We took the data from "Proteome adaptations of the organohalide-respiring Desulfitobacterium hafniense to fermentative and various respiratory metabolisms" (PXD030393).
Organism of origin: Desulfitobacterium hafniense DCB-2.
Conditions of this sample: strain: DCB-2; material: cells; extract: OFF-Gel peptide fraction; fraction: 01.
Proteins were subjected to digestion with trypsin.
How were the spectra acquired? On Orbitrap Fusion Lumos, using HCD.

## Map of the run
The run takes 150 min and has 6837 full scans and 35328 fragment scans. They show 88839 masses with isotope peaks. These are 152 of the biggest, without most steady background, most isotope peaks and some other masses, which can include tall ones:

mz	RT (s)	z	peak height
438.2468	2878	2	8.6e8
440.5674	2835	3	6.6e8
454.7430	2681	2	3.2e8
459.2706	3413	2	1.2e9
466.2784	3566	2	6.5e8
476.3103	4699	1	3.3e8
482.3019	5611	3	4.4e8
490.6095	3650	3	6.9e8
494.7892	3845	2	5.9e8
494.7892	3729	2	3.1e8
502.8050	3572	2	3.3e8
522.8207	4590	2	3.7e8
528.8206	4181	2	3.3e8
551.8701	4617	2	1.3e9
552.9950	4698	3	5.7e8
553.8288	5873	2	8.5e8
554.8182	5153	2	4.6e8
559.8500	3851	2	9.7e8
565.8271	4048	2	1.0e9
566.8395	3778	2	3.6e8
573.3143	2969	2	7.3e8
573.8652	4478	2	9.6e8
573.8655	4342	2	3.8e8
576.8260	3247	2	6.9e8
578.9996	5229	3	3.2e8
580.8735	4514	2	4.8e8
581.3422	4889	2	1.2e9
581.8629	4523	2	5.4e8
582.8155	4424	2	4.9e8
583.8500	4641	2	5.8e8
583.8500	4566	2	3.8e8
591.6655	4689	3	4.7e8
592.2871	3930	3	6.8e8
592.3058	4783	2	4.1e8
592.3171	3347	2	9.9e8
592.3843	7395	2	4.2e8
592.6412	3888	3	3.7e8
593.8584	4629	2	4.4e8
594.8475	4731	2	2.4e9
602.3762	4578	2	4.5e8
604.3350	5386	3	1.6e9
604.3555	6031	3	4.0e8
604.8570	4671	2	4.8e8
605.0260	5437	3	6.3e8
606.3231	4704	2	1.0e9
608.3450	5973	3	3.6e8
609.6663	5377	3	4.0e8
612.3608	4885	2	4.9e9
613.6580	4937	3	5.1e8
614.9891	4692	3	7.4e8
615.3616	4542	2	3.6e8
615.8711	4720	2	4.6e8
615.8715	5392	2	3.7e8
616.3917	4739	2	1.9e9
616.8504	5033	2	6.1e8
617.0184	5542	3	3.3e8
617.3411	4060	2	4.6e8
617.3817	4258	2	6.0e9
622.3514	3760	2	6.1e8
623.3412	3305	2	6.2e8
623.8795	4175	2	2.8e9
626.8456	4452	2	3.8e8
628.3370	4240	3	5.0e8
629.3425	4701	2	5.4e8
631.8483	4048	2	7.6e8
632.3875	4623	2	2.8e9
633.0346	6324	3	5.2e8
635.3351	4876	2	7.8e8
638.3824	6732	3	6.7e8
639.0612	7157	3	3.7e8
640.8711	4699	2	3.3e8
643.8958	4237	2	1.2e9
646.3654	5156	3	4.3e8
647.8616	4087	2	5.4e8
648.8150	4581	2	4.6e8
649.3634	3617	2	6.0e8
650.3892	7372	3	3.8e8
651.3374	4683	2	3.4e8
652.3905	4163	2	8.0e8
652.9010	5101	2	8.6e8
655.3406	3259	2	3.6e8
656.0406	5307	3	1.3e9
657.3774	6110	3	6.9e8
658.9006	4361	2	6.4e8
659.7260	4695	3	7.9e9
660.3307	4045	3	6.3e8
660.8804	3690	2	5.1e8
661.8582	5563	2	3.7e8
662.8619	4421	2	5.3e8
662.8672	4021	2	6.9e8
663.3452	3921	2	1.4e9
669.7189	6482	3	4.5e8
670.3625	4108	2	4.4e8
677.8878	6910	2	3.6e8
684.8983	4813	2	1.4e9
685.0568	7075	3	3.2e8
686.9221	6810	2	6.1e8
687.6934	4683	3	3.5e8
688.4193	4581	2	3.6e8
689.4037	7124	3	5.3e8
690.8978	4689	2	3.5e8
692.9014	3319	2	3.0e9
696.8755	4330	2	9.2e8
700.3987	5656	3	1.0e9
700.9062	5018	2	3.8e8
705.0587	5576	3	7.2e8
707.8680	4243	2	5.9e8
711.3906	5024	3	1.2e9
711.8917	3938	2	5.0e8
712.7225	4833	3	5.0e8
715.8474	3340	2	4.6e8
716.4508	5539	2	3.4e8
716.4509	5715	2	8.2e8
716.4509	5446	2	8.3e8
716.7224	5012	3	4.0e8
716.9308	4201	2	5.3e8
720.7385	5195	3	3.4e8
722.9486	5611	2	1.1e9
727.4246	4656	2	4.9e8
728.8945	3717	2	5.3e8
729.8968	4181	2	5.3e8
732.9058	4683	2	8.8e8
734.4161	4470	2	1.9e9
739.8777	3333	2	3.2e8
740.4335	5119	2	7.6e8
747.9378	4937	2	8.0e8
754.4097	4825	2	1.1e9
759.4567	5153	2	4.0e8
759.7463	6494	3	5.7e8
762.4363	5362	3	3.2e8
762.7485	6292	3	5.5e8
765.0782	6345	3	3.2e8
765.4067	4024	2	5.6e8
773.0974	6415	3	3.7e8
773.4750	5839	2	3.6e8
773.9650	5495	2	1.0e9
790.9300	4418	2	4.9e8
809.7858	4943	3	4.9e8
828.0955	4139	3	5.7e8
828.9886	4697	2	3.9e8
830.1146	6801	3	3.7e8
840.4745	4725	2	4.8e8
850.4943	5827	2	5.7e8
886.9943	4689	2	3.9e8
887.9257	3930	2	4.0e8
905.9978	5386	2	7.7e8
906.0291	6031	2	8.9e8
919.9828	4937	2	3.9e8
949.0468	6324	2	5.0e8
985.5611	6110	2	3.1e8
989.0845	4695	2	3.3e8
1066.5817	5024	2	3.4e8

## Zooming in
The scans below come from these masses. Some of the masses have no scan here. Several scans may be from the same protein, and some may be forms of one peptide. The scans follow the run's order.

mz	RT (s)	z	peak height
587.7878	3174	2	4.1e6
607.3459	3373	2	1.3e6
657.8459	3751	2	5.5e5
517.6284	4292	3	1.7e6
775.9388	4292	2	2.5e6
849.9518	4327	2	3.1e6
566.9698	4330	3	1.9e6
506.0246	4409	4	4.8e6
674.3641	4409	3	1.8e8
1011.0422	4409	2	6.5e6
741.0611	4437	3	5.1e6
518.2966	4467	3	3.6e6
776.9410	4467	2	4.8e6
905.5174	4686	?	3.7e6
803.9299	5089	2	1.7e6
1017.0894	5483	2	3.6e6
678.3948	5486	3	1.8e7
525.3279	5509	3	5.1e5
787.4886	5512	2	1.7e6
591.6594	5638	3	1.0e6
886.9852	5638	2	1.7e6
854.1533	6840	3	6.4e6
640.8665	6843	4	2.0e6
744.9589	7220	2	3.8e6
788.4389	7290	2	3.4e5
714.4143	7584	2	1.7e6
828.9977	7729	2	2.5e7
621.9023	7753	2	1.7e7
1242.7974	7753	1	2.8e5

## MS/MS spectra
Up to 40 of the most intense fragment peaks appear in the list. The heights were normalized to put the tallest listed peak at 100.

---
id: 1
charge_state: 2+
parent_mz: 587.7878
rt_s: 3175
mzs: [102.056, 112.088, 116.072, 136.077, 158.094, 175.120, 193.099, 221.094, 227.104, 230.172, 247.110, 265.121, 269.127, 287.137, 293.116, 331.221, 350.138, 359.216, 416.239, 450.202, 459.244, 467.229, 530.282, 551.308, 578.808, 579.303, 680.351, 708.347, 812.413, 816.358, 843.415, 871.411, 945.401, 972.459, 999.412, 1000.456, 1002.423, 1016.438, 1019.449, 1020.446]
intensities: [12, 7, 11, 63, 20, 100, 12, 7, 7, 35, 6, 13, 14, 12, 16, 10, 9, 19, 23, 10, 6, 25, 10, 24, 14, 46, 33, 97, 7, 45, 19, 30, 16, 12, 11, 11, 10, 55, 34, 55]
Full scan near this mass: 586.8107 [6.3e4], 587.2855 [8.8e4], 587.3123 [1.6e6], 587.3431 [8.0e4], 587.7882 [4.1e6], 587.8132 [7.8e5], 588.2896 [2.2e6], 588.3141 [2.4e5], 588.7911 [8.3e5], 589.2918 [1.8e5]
Ranking:
* (+229.16)-EGYEYER | firm, 99%
Fragment annotation: {"175.120": "y1+", "708.347": "b4+", "136.077": "imm. Y", "579.303": "b3+", "816.358": "y6+", "230.172": "tag ion", "680.351": "a4+", "871.411": "b5+", "467.229": "y3+", "551.308": "a3+", "416.239": "b2+", "158.094": "y1-NH3+", "843.415": "a5+", "359.216": "b1+", "293.116": "int(YE)", "265.121": "int(YE-CO)", "102.056": "imm. E", "287.137": "y2-NH3+", "193.099": "int(GY-CO)", "972.459": "a6+", "1000.456": "b6+", "450.202": "y3-NH3+", "331.221": "a1+", "350.138": "int(GYE)", "112.088": "imm. R-NH3", "221.094": "int(GY)"}

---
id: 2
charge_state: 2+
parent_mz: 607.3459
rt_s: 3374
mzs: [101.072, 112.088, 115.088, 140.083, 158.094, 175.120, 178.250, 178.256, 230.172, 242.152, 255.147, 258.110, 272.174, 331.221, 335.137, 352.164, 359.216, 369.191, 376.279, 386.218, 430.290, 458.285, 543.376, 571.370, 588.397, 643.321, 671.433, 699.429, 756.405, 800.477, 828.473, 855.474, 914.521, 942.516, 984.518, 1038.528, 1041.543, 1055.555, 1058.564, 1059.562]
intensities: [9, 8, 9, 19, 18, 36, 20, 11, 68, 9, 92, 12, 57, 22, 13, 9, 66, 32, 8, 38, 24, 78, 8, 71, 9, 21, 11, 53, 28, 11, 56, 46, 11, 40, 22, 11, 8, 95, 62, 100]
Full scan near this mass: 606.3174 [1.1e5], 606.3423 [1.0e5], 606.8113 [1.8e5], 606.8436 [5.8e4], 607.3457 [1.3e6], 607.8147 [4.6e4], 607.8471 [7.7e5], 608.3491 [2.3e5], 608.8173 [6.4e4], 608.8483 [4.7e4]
Ranking:
* (+229.16)-EVIQENPR | firm, 99%
Fragment annotation: {"255.147": "y2-NH3+", "458.285": "b2+", "571.370": "b3+", "230.172": "tag ion", "359.216": "b1+", "272.174": "y2+", "828.473": "b5+", "699.429": "b4+", "855.474": "y7+", "942.516": "b6+", "386.218": "y3+", "175.120": "y1+", "369.191": "y3-NH3+", "756.405": "y6+", "430.290": "a2+", "331.221": "a1+", "643.321": "y5+", "158.094": "y1-NH3+", "258.110": "int(QE)", "800.477": "a5+", "914.521": "a6+", "671.433": "a4+", "242.152": "int(IQ)", "101.072": "imm. Q", "112.088": "imm. R-NH3", "543.376": "a3+"}

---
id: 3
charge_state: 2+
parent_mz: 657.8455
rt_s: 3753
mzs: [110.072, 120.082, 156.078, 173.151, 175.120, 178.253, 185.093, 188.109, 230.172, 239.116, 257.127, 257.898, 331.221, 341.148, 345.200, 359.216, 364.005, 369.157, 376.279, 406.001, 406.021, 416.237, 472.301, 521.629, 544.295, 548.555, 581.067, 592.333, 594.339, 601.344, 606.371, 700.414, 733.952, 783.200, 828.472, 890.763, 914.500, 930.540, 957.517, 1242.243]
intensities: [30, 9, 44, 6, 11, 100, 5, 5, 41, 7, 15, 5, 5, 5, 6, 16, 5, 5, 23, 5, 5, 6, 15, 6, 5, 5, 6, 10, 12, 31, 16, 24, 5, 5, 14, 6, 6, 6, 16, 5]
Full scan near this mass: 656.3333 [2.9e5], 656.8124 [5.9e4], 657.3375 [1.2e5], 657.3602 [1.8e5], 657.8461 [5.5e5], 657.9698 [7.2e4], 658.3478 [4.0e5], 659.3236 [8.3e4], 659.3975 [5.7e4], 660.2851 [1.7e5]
Ranking:
* (+229.16)-EIEVQETTH | firm, 99%
Fragment annotation: {"156.078": "y1+", "230.172": "tag ion", "601.344": "b3+", "110.072": "imm. H", "700.414": "b4+", "359.216": "b1+", "957.517": "b6+", "257.127": "y2+", "472.301": "b2+", "828.472": "b5+", "239.116": "y2-H2O+", "331.221": "a1+"}

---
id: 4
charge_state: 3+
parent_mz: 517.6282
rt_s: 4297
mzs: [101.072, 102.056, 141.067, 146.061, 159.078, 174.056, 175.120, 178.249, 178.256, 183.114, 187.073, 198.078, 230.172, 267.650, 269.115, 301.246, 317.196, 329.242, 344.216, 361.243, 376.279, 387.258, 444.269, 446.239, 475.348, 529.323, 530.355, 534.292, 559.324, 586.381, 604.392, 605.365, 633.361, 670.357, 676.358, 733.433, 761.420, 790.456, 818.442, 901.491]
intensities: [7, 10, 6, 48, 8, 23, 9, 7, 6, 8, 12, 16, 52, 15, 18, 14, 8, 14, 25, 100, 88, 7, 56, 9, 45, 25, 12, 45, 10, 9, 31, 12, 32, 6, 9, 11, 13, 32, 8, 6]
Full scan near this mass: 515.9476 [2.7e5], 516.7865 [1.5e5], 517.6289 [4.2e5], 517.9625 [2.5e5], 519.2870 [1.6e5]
Ranking:
* (+229.16)-NW(+3.99)VQGEEVK(+229.16) | good, 90%
Fragment annotation: {"376.279": "y1+", "230.172": "tag ion", "475.348": "y2+", "534.292": "b2+", "790.456": "y5+", "633.361": "b3+", "604.392": "y3+", "344.216": "b1+", "761.420": "b4+", "605.365": "a3+", "187.073": "int(GE)", "733.433": "y4+", "102.056": "imm. E", "586.381": "y3-H2O+", "818.442": "b5+", "159.078": "int(GE-CO)", "101.072": "imm. Q", "901.491": "y6-NH3+"}

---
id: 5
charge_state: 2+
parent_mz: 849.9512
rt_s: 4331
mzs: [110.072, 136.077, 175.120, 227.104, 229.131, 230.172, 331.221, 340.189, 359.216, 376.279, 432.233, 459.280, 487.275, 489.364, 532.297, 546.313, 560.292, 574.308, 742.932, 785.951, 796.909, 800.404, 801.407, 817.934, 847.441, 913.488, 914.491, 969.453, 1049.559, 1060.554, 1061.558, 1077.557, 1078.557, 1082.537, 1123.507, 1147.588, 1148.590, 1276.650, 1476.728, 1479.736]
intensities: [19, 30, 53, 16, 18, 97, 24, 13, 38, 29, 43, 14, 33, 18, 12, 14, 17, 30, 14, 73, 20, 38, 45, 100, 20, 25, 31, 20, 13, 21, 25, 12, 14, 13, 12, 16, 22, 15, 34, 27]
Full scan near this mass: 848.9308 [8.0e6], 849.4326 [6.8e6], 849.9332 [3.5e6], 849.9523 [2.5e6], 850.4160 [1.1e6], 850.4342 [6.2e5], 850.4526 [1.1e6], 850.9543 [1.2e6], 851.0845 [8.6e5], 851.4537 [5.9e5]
Ranking:
* (+229.16)-SDQM(+15.99)M(+15.99)ENLLK(+229.16) | good, 90%
Fragment annotation: {"230.172": "tag ion", "432.233": "b2+", "376.279": "y1+", "489.364": "y2+", "560.292": "b3+", "532.297": "a3+"}
Probably co-isolated: (+229.16)-EQSPELYAM(+15.99)VER (2+), giving y1+ 175.120, b2+ 487.275, b3+ 574.308, b5+ 800.404, b6+ 913.488, b8+ 1147.588

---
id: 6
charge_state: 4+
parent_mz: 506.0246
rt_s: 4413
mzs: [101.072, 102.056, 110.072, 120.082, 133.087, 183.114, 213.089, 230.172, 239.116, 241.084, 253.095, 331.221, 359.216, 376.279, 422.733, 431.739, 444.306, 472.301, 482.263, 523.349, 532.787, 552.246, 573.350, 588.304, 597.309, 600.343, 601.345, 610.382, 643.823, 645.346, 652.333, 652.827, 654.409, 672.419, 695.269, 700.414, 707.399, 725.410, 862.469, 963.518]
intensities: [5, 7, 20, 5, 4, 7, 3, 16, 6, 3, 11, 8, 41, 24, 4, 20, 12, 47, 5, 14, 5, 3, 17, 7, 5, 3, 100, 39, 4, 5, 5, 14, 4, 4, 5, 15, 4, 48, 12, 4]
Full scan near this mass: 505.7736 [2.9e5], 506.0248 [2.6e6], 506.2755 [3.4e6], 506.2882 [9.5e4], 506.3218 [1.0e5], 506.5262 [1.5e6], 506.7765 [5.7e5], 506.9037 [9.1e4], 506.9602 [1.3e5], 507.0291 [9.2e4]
Relative to scan 3, the neutral mass is about 706.39 Da heavier. The peaks in common include scan 3's b1+, b2+, b3+ and b4+. Shifted by that mass: scan 3's y1+ to 862.469 (y5+ here), y2+ to 963.518 (y6+ here).
Ranking:
* (+229.16)-EIEVQETTHDSFK(+229.16) | firm, 99%
Fragment annotation: {"601.345": "b3+", "725.410": "y4+", "472.301": "b2+", "359.216": "b1+", "610.382": "y3+", "376.279": "y1+", "431.739": "y5++", "110.072": "imm. H", "573.350": "a3+", "230.172": "tag ion", "700.414": "b4+", "652.827": "y9-NH3++", "523.349": "y2+", "862.469": "y5+", "444.306": "a2+", "253.095": "int(HD)", "331.221": "a1+", "102.056": "imm. E", "588.304": "y8-H2O++", "239.116": "int(TH)", "482.263": "y6++", "532.787": "y7++", "120.082": "imm. F", "597.309": "y8++", "652.333": "y9-H2O++", "101.072": "imm. Q", "963.518": "y6+", "672.419": "a4+", "707.399": "y4-H2O+", "422.733": "y5-H2O++"}

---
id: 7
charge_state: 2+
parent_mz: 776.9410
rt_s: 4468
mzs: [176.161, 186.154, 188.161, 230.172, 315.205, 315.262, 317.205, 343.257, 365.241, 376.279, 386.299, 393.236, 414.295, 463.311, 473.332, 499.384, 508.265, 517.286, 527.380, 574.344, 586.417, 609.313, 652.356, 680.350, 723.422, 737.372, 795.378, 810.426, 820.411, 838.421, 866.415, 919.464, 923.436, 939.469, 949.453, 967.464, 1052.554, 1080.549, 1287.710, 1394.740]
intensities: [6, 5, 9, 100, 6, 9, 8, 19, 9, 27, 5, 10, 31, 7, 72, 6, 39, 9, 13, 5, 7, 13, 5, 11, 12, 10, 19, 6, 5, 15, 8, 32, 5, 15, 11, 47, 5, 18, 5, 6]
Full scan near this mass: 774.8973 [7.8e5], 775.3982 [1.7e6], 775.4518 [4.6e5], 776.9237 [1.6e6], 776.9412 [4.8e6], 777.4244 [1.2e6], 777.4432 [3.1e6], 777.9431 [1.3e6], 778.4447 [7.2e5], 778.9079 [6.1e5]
Ranking:
* (+229.16)-YDTAGTEIPK(+229.16) | firm, 99%
Fragment annotation: {"230.172": "tag ion", "473.332": "y2+", "967.464": "b7+", "508.265": "b2+", "376.279": "y1+", "1080.549": "b8+", "939.469": "a7+", "838.421": "b6+", "609.313": "b3+", "680.350": "b4+", "949.453": "b7-H2O+", "737.372": "b5+", "393.236": "b1+", "365.241": "a1+", "586.417": "y3+", "810.426": "a6+", "652.356": "a4+", "1052.554": "a8+", "820.411": "b6-H2O+"}

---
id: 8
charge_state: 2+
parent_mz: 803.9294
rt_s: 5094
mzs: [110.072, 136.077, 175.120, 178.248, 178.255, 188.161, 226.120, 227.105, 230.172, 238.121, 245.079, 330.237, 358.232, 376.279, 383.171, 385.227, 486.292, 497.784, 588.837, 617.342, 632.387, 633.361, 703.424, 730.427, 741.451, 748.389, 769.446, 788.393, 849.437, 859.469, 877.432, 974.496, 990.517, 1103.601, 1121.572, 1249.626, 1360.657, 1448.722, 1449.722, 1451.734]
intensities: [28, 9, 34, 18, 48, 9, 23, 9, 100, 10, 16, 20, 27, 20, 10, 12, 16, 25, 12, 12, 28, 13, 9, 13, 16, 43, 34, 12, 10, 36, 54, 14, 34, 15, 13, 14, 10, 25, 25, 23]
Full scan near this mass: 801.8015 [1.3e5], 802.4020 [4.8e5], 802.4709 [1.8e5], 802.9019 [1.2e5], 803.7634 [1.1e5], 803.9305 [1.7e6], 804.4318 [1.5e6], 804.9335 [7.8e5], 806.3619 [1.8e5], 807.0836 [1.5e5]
Ranking:
* (+229.16)-QQFDELLSNQR | firm, 99%
Fragment annotation: {"230.172": "tag ion", "877.432": "b5+", "748.389": "b4+", "859.469": "y7+", "175.120": "y1+", "990.517": "b6+", "358.232": "b1+", "330.237": "a1+", "486.292": "b2+", "1103.601": "b7+", "974.496": "y8+", "1249.626": "y10+", "730.427": "y6+", "1121.572": "y9+", "633.361": "b3+", "617.342": "y5+", "849.437": "a5+"}

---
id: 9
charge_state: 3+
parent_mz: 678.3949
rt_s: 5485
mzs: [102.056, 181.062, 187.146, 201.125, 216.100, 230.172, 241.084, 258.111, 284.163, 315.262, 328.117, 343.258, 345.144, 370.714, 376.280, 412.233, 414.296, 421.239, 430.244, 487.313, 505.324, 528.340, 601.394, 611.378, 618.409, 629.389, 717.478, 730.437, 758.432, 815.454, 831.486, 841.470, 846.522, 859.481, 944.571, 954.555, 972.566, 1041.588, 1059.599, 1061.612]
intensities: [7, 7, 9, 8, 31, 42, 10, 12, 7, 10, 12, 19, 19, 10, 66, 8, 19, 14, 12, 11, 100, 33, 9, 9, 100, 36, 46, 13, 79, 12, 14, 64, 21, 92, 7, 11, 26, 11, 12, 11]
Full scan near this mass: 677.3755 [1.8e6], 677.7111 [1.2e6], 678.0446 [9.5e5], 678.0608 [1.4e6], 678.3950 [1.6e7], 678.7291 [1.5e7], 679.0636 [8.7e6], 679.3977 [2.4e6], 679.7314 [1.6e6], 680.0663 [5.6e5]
Ranking:
* (+229.16)-IANTETISQEVIEK(+229.16) | firm, 99%
Fragment annotation: {"505.324": "y2+", "618.409": "y3+", "859.481": "b6+", "758.432": "b5+", "376.280": "y1+", "841.470": "b6-H2O+", "717.478": "y4+", "230.172": "tag ion", "629.389": "b4+", "528.340": "b3+", "216.100": "int(NT)", "972.566": "b7+", "846.522": "y5+", "414.296": "b2+", "343.258": "b1+", "345.144": "int(NTE)", "831.486": "a6+", "730.437": "a5+", "1059.599": "b8+", "258.111": "int(QE)", "954.555": "b7-H2O+", "1041.588": "b8-H2O+", "1061.612": "y7+", "487.313": "y2-H2O+", "315.262": "a1+", "611.378": "b4-H2O+", "601.394": "a4+", "201.125": "int(IS)", "944.571": "a7+", "102.056": "imm. E"}

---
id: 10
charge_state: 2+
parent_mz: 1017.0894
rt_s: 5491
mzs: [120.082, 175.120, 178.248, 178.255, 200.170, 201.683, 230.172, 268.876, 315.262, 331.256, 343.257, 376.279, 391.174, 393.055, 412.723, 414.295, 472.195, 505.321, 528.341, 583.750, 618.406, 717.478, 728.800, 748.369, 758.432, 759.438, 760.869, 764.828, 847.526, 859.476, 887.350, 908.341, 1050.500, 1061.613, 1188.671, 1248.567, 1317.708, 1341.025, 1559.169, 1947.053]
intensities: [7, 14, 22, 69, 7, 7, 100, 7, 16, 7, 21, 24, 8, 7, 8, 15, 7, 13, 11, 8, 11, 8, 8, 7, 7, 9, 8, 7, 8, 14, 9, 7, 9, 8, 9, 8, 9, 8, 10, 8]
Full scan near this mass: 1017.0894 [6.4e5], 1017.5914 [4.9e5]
Same neutral mass as scan 9, in a different charge state and at about the same time. Shared peaks include that scan's b3+, b5+, b6+, y1+, y2+, y3+, y4+ and y7+.
Ranking:
* (+229.16)-IANTETISQEVIEK(+229.16) | firm, 99%
Fragment annotation: {"230.172": "tag ion", "376.279": "y1+", "343.257": "b1+", "315.262": "a1+", "414.295": "b2+", "859.476": "b6+", "505.321": "y2+", "618.406": "y3+", "528.341": "b3+", "1061.613": "y7+", "717.478": "y4+", "758.432": "b5+"}

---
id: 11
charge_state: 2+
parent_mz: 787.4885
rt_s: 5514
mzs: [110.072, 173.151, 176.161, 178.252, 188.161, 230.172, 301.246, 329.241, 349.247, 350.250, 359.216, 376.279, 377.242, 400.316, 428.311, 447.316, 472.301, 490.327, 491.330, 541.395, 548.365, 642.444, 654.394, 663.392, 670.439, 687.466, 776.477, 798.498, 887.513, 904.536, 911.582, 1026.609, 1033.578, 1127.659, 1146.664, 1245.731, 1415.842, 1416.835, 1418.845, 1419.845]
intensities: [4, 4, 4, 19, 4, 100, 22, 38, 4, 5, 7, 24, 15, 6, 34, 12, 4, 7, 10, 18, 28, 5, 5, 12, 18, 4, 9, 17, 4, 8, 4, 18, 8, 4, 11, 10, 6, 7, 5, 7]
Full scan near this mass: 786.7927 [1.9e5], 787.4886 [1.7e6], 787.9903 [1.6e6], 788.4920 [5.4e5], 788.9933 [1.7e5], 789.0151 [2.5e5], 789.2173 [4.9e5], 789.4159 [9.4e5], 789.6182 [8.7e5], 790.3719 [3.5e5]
Ranking:
* (+229.16)-VVLEQLDTAK(+229.16) | firm, 99%
Fragment annotation: {"230.172": "tag ion", "329.241": "b1+", "428.311": "b2+", "548.365": "y3+", "376.279": "y1+", "301.246": "a1+", "541.395": "b3+", "670.439": "b4+", "1026.609": "b7+", "798.498": "b5+", "663.392": "y4+", "447.316": "y2+", "1146.664": "y8+", "1245.731": "y9+", "776.477": "y5+", "904.536": "y6+", "1033.578": "y7+", "400.316": "a2+", "642.444": "a4+", "911.582": "b6+", "887.513": "y6-NH3+", "1127.659": "b8+"}

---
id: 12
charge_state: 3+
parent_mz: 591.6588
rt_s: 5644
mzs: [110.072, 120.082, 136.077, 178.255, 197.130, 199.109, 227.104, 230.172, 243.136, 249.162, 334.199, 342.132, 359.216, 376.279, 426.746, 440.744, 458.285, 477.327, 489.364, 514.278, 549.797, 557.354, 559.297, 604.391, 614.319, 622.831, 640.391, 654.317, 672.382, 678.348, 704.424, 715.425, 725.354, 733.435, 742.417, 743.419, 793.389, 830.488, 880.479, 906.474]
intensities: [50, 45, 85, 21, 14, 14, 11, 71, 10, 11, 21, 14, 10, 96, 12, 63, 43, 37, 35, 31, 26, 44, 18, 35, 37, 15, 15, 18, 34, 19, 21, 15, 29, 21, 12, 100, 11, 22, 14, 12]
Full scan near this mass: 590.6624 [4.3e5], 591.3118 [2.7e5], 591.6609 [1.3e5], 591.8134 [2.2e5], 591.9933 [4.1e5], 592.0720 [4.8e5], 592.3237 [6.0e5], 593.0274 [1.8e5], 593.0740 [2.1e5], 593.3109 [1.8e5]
Ranking:
* (+229.16)-IDVFQEGDYTK(+229.16) | firm, 99%
Fragment annotation: {"376.279": "y1+", "136.077": "imm. Y", "230.172": "tag ion", "120.082": "imm. F", "557.354": "b3+", "458.285": "b2+", "477.327": "y2+", "704.424": "b4+", "640.391": "y3+"}

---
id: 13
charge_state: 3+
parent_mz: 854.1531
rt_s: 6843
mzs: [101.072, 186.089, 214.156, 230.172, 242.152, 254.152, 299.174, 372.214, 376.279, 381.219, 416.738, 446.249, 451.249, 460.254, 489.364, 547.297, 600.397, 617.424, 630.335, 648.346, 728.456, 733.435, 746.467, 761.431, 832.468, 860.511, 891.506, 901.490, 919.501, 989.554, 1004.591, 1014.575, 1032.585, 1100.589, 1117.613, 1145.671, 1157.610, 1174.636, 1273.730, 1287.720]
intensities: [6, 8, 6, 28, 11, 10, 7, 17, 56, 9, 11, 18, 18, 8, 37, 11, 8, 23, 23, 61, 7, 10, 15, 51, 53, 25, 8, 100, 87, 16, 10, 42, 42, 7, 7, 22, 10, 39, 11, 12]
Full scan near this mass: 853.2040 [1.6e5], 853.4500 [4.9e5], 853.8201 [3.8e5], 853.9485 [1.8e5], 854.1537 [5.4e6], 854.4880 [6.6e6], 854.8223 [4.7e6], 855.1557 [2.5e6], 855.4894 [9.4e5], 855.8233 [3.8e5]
Ranking:
* (+229.16)-TDTTLASLIQIGQENEQLK(+229.16) | firm, 99%
Fragment annotation: {"901.490": "b7-H2O+", "919.501": "b7+", "648.346": "b4+", "376.279": "y1+", "832.468": "b6+", "761.431": "b5+", "1032.585": "b8+", "1014.575": "b8-H2O+", "1174.636": "y8+", "489.364": "y2+", "230.172": "tag ion", "860.511": "y5+", "617.424": "y3+", "630.335": "b4-H2O+", "1145.671": "b9+", "446.249": "b2+", "989.554": "y6+", "746.467": "y4+", "1287.720": "y9+", "242.152": "int(IQ)", "547.297": "b3+", "1273.730": "b10+", "1157.610": "y8-NH3+", "733.435": "a5+", "1004.591": "a8+", "600.397": "y3-NH3+", "891.506": "y14-H2O++", "186.089": "int(GQ)", "1100.589": "y7-NH3+", "728.456": "y4-H2O+", "1117.613": "y7+", "299.174": "int(QIG)", "214.156": "int(IQ-CO)", "101.072": "imm. Q"}

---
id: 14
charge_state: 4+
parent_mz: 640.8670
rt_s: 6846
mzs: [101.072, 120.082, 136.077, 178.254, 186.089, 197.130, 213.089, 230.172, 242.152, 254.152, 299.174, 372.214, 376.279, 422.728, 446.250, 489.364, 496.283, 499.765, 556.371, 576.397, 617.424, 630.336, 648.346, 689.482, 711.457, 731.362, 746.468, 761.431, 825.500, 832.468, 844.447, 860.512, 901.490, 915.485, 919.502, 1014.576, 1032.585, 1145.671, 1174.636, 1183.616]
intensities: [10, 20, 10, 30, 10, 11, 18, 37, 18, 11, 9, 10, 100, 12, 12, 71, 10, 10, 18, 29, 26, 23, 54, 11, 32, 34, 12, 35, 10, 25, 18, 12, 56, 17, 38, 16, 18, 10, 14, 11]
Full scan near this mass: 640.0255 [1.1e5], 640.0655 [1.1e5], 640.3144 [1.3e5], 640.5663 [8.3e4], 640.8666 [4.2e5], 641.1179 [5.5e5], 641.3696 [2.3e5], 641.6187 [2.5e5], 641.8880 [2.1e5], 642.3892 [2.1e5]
Same neutral mass as scan 13, in a different charge state and at about the same time. Shared peaks include scan 13's b8+, b9+, y1+, y2+, y3+, y4+, y5+ and y8+.
Ranking:
* (+229.16)-TDTTLASLIQIGQENEQLK(+229.16) | firm, 99%
Fragment annotation: {"376.279": "y1+", "489.364": "y2+", "901.490": "b7-H2O+", "648.346": "b4+", "919.502": "b7+", "230.172": "tag ion", "761.431": "b5+", "617.424": "y3+", "832.468": "b6+", "630.336": "b4-H2O+", "242.152": "int(IQ)", "1032.585": "b8+", "1014.576": "b8-H2O+", "1174.636": "y8+", "860.512": "y5+", "446.250": "b2+", "746.468": "y4+", "186.089": "int(GQ)", "1145.671": "b9+", "101.072": "imm. Q", "299.174": "int(QIG)"}

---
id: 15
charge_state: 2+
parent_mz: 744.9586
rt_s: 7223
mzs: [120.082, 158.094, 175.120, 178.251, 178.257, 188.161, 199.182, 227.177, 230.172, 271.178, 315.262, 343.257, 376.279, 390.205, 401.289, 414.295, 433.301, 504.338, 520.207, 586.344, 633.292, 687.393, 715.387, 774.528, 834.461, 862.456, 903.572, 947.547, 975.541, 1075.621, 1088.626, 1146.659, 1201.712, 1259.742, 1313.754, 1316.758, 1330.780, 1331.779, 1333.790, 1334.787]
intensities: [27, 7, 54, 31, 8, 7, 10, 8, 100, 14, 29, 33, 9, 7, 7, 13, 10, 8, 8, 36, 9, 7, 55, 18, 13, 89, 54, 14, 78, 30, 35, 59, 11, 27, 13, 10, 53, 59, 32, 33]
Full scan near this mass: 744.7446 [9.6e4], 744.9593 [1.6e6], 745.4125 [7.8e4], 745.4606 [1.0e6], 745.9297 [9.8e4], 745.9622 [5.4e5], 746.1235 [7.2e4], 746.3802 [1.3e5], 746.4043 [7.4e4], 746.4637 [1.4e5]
Ranking:
* (+229.16)-LAGDEFLILIR | firm, 99%
Fragment annotation: {"230.172": "tag ion", "862.456": "b6+", "975.541": "b7+", "1146.659": "y10+", "715.387": "b5+", "175.120": "y1+", "903.572": "y7+", "586.344": "b4+", "1088.626": "b8+", "343.257": "b1+", "1075.621": "y9+", "315.262": "a1+", "120.082": "imm. F", "774.528": "y6+", "947.547": "a7+", "271.178": "y2-NH3+", "834.461": "a6+", "414.295": "b2+", "1201.712": "b9+", "199.182": "int(LI-CO)", "227.177": "int(LI)", "390.205": "int(EFL)", "401.289": "y3+", "687.393": "a5+", "158.094": "y1-NH3+"}

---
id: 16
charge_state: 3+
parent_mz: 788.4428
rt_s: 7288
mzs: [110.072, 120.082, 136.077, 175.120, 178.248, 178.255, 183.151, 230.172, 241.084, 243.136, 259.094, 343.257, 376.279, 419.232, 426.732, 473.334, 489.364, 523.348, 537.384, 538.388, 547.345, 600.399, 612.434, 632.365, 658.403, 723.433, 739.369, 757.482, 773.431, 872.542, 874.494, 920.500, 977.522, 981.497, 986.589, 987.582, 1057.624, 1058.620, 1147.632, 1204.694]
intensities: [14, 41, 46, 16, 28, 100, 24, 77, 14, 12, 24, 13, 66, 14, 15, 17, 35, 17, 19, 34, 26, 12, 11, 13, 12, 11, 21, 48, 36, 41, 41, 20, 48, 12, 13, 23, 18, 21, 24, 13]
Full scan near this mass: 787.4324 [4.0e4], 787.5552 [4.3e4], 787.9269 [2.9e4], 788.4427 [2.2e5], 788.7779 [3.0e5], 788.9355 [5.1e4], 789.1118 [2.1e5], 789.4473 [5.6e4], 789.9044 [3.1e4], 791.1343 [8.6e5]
Ranking:
* (+229.16)-ISLDDFGLGYSSLNYIK(+229.16) | good, 95%
Fragment annotation: {"230.172": "tag ion", "376.279": "y1+", "977.522": "b7+", "136.077": "imm. Y", "120.082": "imm. F", "773.431": "b5+", "489.364": "y2+", "1147.632": "b9+", "920.500": "b6+", "343.257": "b1+", "658.403": "b4+"}

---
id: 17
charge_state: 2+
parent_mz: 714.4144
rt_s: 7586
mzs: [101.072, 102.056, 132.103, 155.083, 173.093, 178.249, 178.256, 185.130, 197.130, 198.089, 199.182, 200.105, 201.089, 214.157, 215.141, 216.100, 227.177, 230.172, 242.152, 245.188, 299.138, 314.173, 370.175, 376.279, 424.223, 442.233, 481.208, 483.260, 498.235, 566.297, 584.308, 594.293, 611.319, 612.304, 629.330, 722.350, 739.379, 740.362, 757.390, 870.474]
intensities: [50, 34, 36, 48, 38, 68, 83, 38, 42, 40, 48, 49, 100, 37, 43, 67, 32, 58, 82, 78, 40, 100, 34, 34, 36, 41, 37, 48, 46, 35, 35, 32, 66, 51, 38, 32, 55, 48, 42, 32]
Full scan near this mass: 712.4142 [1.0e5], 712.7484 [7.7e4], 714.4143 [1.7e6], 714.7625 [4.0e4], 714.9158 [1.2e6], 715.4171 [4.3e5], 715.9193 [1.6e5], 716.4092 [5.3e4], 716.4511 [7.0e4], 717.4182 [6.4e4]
Ranking:
* GAATNTIQIAELLL | good, 90%
Fragment annotation: {"314.173": "int(IAE)", "245.188": "y2+", "611.319": "b7-H2O+", "739.379": "b8-H2O+", "612.304": "b7-NH3+", "101.072": "a2+", "200.105": "b3+", "740.362": "b8-NH3+", "498.235": "b6-H2O+", "757.390": "b8+", "442.233": "int(QIAE)", "629.330": "b7+", "132.103": "y1+", "102.056": "imm. E", "227.177": "y2-H2O+", "870.474": "b9+"}

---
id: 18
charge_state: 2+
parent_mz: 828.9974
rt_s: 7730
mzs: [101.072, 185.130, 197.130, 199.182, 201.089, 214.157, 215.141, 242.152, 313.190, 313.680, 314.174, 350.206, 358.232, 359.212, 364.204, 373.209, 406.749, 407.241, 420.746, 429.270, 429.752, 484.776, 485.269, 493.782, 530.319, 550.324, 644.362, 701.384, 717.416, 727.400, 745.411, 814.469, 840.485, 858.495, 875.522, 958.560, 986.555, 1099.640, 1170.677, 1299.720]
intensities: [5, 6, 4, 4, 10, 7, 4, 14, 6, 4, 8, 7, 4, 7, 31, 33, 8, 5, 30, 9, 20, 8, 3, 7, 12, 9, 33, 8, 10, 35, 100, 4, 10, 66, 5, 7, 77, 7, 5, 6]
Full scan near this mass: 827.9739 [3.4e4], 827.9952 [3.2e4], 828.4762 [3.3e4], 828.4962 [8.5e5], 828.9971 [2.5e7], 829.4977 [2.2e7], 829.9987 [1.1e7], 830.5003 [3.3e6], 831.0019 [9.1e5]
Against scan 17, the neutral mass is about 229.17 Da heavier. Shifted by that mass: that scan's b3+ to 429.270, b7+ to 858.495, b8+ to 986.555, b9+ to 1099.640.
Ranking:
* (+229.16)-GAATNTIQIAELLL | firm, 99%
Fragment annotation: {"745.411": "b6+", "986.555": "b8+", "858.495": "b7+", "727.400": "b6-H2O+", "644.362": "b5+", "242.152": "int(IQ)", "530.319": "b4+", "201.089": "int(AE)", "840.485": "b7-H2O+", "717.416": "a6+", "429.270": "b3+", "314.174": "int(IAE)", "1099.640": "b9+", "958.560": "a8+", "214.157": "int(IQ-CO)", "185.130": "int(IA)", "1299.720": "b11+", "313.190": "int(QIA)", "101.072": "imm. Q", "1170.677": "b10+", "197.130": "int(TI-H2O)", "215.141": "int(TI)", "358.232": "b2+"}

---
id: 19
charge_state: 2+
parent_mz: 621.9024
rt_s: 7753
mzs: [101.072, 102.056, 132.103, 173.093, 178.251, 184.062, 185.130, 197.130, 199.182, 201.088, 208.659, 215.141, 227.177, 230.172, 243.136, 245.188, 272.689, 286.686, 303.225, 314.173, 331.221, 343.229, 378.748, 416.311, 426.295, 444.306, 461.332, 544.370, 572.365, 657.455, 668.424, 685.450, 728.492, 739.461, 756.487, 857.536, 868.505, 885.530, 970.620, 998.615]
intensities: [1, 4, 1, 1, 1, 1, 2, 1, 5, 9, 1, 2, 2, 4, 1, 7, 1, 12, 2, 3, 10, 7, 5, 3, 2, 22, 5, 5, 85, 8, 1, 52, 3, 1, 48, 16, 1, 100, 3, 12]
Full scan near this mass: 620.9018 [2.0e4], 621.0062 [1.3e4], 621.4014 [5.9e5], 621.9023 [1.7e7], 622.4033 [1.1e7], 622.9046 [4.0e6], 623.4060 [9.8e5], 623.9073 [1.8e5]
Compared with scan 17, this peptide measures about 185.02 Da lighter. Recurring here: scan 17's y1+ and y2+. Moved by the same mass: scan 17's b7+ to 444.306 (b2+ here), b8+ to 572.365 (b3+ here), b9+ to 685.450 (b4+ here).
Ranking:
* (+229.16)-TIQIAELLL | firm, 99%
Fragment annotation: {"885.530": "b6+", "572.365": "b3+", "685.450": "b4+", "756.487": "b5+", "444.306": "b2+", "857.536": "a6+", "998.615": "b7+", "331.221": "b1+", "201.088": "int(AE)", "657.455": "a4+", "245.188": "y2+", "544.370": "a3+", "102.056": "imm. E", "230.172": "tag ion", "416.311": "a2+", "970.620": "a7+", "728.492": "a5+", "314.173": "int(IAE)", "303.225": "a1+", "215.141": "int(EL-CO)", "227.177": "y2-H2O+", "185.130": "int(IA)", "426.295": "b2-H2O+", "132.103": "y1+", "243.136": "int(EL)", "668.424": "b4-NH3+", "101.072": "imm. Q", "868.505": "b6-NH3+", "173.093": "int(AE-CO)", "739.461": "b5-NH3+"}

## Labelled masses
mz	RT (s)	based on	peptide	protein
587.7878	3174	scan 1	(+229.16)-EGYEYER	Adenylosuccinate lyase (B8G0I6)
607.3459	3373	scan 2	(+229.16)-EVIQENPR	Adenylosuccinate lyase (B8G0I6)
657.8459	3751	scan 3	(+229.16)-EIEVQETTH	asd
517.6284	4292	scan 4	(+229.16)-NW(+3.99)VQGEEVK(+229.16)	asd
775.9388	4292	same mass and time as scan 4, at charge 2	(+229.16)-NW(+3.99)VQGEEVK(+229.16)	asd
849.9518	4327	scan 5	(+229.16)-SDQM(+15.99)M(+15.99)ENLLK(+229.16)	Adenylosuccinate lyase (B8G0I6)
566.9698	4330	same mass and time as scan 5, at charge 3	(+229.16)-SDQM(+15.99)M(+15.99)ENLLK(+229.16)	Adenylosuccinate lyase (B8G0I6)
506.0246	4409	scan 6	(+229.16)-EIEVQETTHDSFK(+229.16)	asd
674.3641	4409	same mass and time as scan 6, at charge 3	(+229.16)-EIEVQETTHDSFK(+229.16)	asd
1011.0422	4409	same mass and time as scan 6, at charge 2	(+229.16)-EIEVQETTHDSFK(+229.16)	asd
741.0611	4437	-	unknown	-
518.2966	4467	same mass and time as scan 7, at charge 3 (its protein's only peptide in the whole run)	(+229.16)-YDTAGTEIPK(+229.16)	Transcriptional regulator, AraC family (B8FXX5) (rests on one peptide)
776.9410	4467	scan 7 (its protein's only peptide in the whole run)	(+229.16)-YDTAGTEIPK(+229.16)	Transcriptional regulator, AraC family (B8FXX5) (rests on one peptide)
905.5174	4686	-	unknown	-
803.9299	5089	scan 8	(+229.16)-QQFDELLSNQR	Diguanylate cyclase/phosphodiesterase with PAS/PAC sensor(S) (B8FTB0)
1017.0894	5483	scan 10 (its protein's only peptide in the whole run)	(+229.16)-IANTETISQEVIEK(+229.16)	Transcriptional regulator, LysR family (B8G0R2) (rests on one peptide)
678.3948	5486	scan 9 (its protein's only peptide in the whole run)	(+229.16)-IANTETISQEVIEK(+229.16)	Transcriptional regulator, LysR family (B8G0R2) (rests on one peptide)
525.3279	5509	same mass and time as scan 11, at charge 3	(+229.16)-VVLEQLDTAK(+229.16)	DUF881 domain-containing protein (B8FZD2)
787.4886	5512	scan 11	(+229.16)-VVLEQLDTAK(+229.16)	DUF881 domain-containing protein (B8FZD2)
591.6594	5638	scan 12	(+229.16)-IDVFQEGDYTK(+229.16)	asd
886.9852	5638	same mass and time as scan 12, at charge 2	(+229.16)-IDVFQEGDYTK(+229.16)	asd
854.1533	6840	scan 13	(+229.16)-TDTTLASLIQIGQENEQLK(+229.16)	DUF881 domain-containing protein (B8FZD2)
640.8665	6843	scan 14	(+229.16)-TDTTLASLIQIGQENEQLK(+229.16)	DUF881 domain-containing protein (B8FZD2)
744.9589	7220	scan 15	(+229.16)-LAGDEFLILIR	Diguanylate cyclase/phosphodiesterase with PAS/PAC sensor(S) (B8FTB0)
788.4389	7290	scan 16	(+229.16)-ISLDDFGLGYSSLNYIK(+229.16)	Diguanylate cyclase/phosphodiesterase with PAS/PAC sensor(S) (B8FTB0)
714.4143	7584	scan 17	GAATNTIQIAELLL	asd
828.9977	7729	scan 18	(+229.16)-GAATNTIQIAELLL	asd
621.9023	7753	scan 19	(+229.16)-TIQIAELLL	asd
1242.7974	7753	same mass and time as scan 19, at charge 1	(+229.16)-TIQIAELLL	asd

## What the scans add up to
- Scans 1, 2 and 5: 3 peptides of Adenylosuccinate lyase (Dhaf_4928, B8G0I6). These scans cover residues 17-23, 339-348 and 392-399 of its 433 residues.
- Scans 3, 4, 6, 12, 17, 18 and 19: 6 peptides of Aspartate-semialdehyde dehydrogenase (asd, B8FQZ0). These scans cover residues 50-62, 172-180, 196-206 and 316-329 of its 329 residues.
- Scans 8, 15 and 16: 3 peptides of Diguanylate cyclase/phosphodiesterase with PAS/PAC sensor(S) (Dhaf_2313, B8FTB0). These scans cover residues 411-421, 632-642 and 879-895 of its 981 residues.
- Scans 11, 13 and 14: 2 peptides of DUF881 domain-containing protein (Dhaf_0147, B8FZD2). These scans cover residues 38-56 and 78-87 of its 236 residues.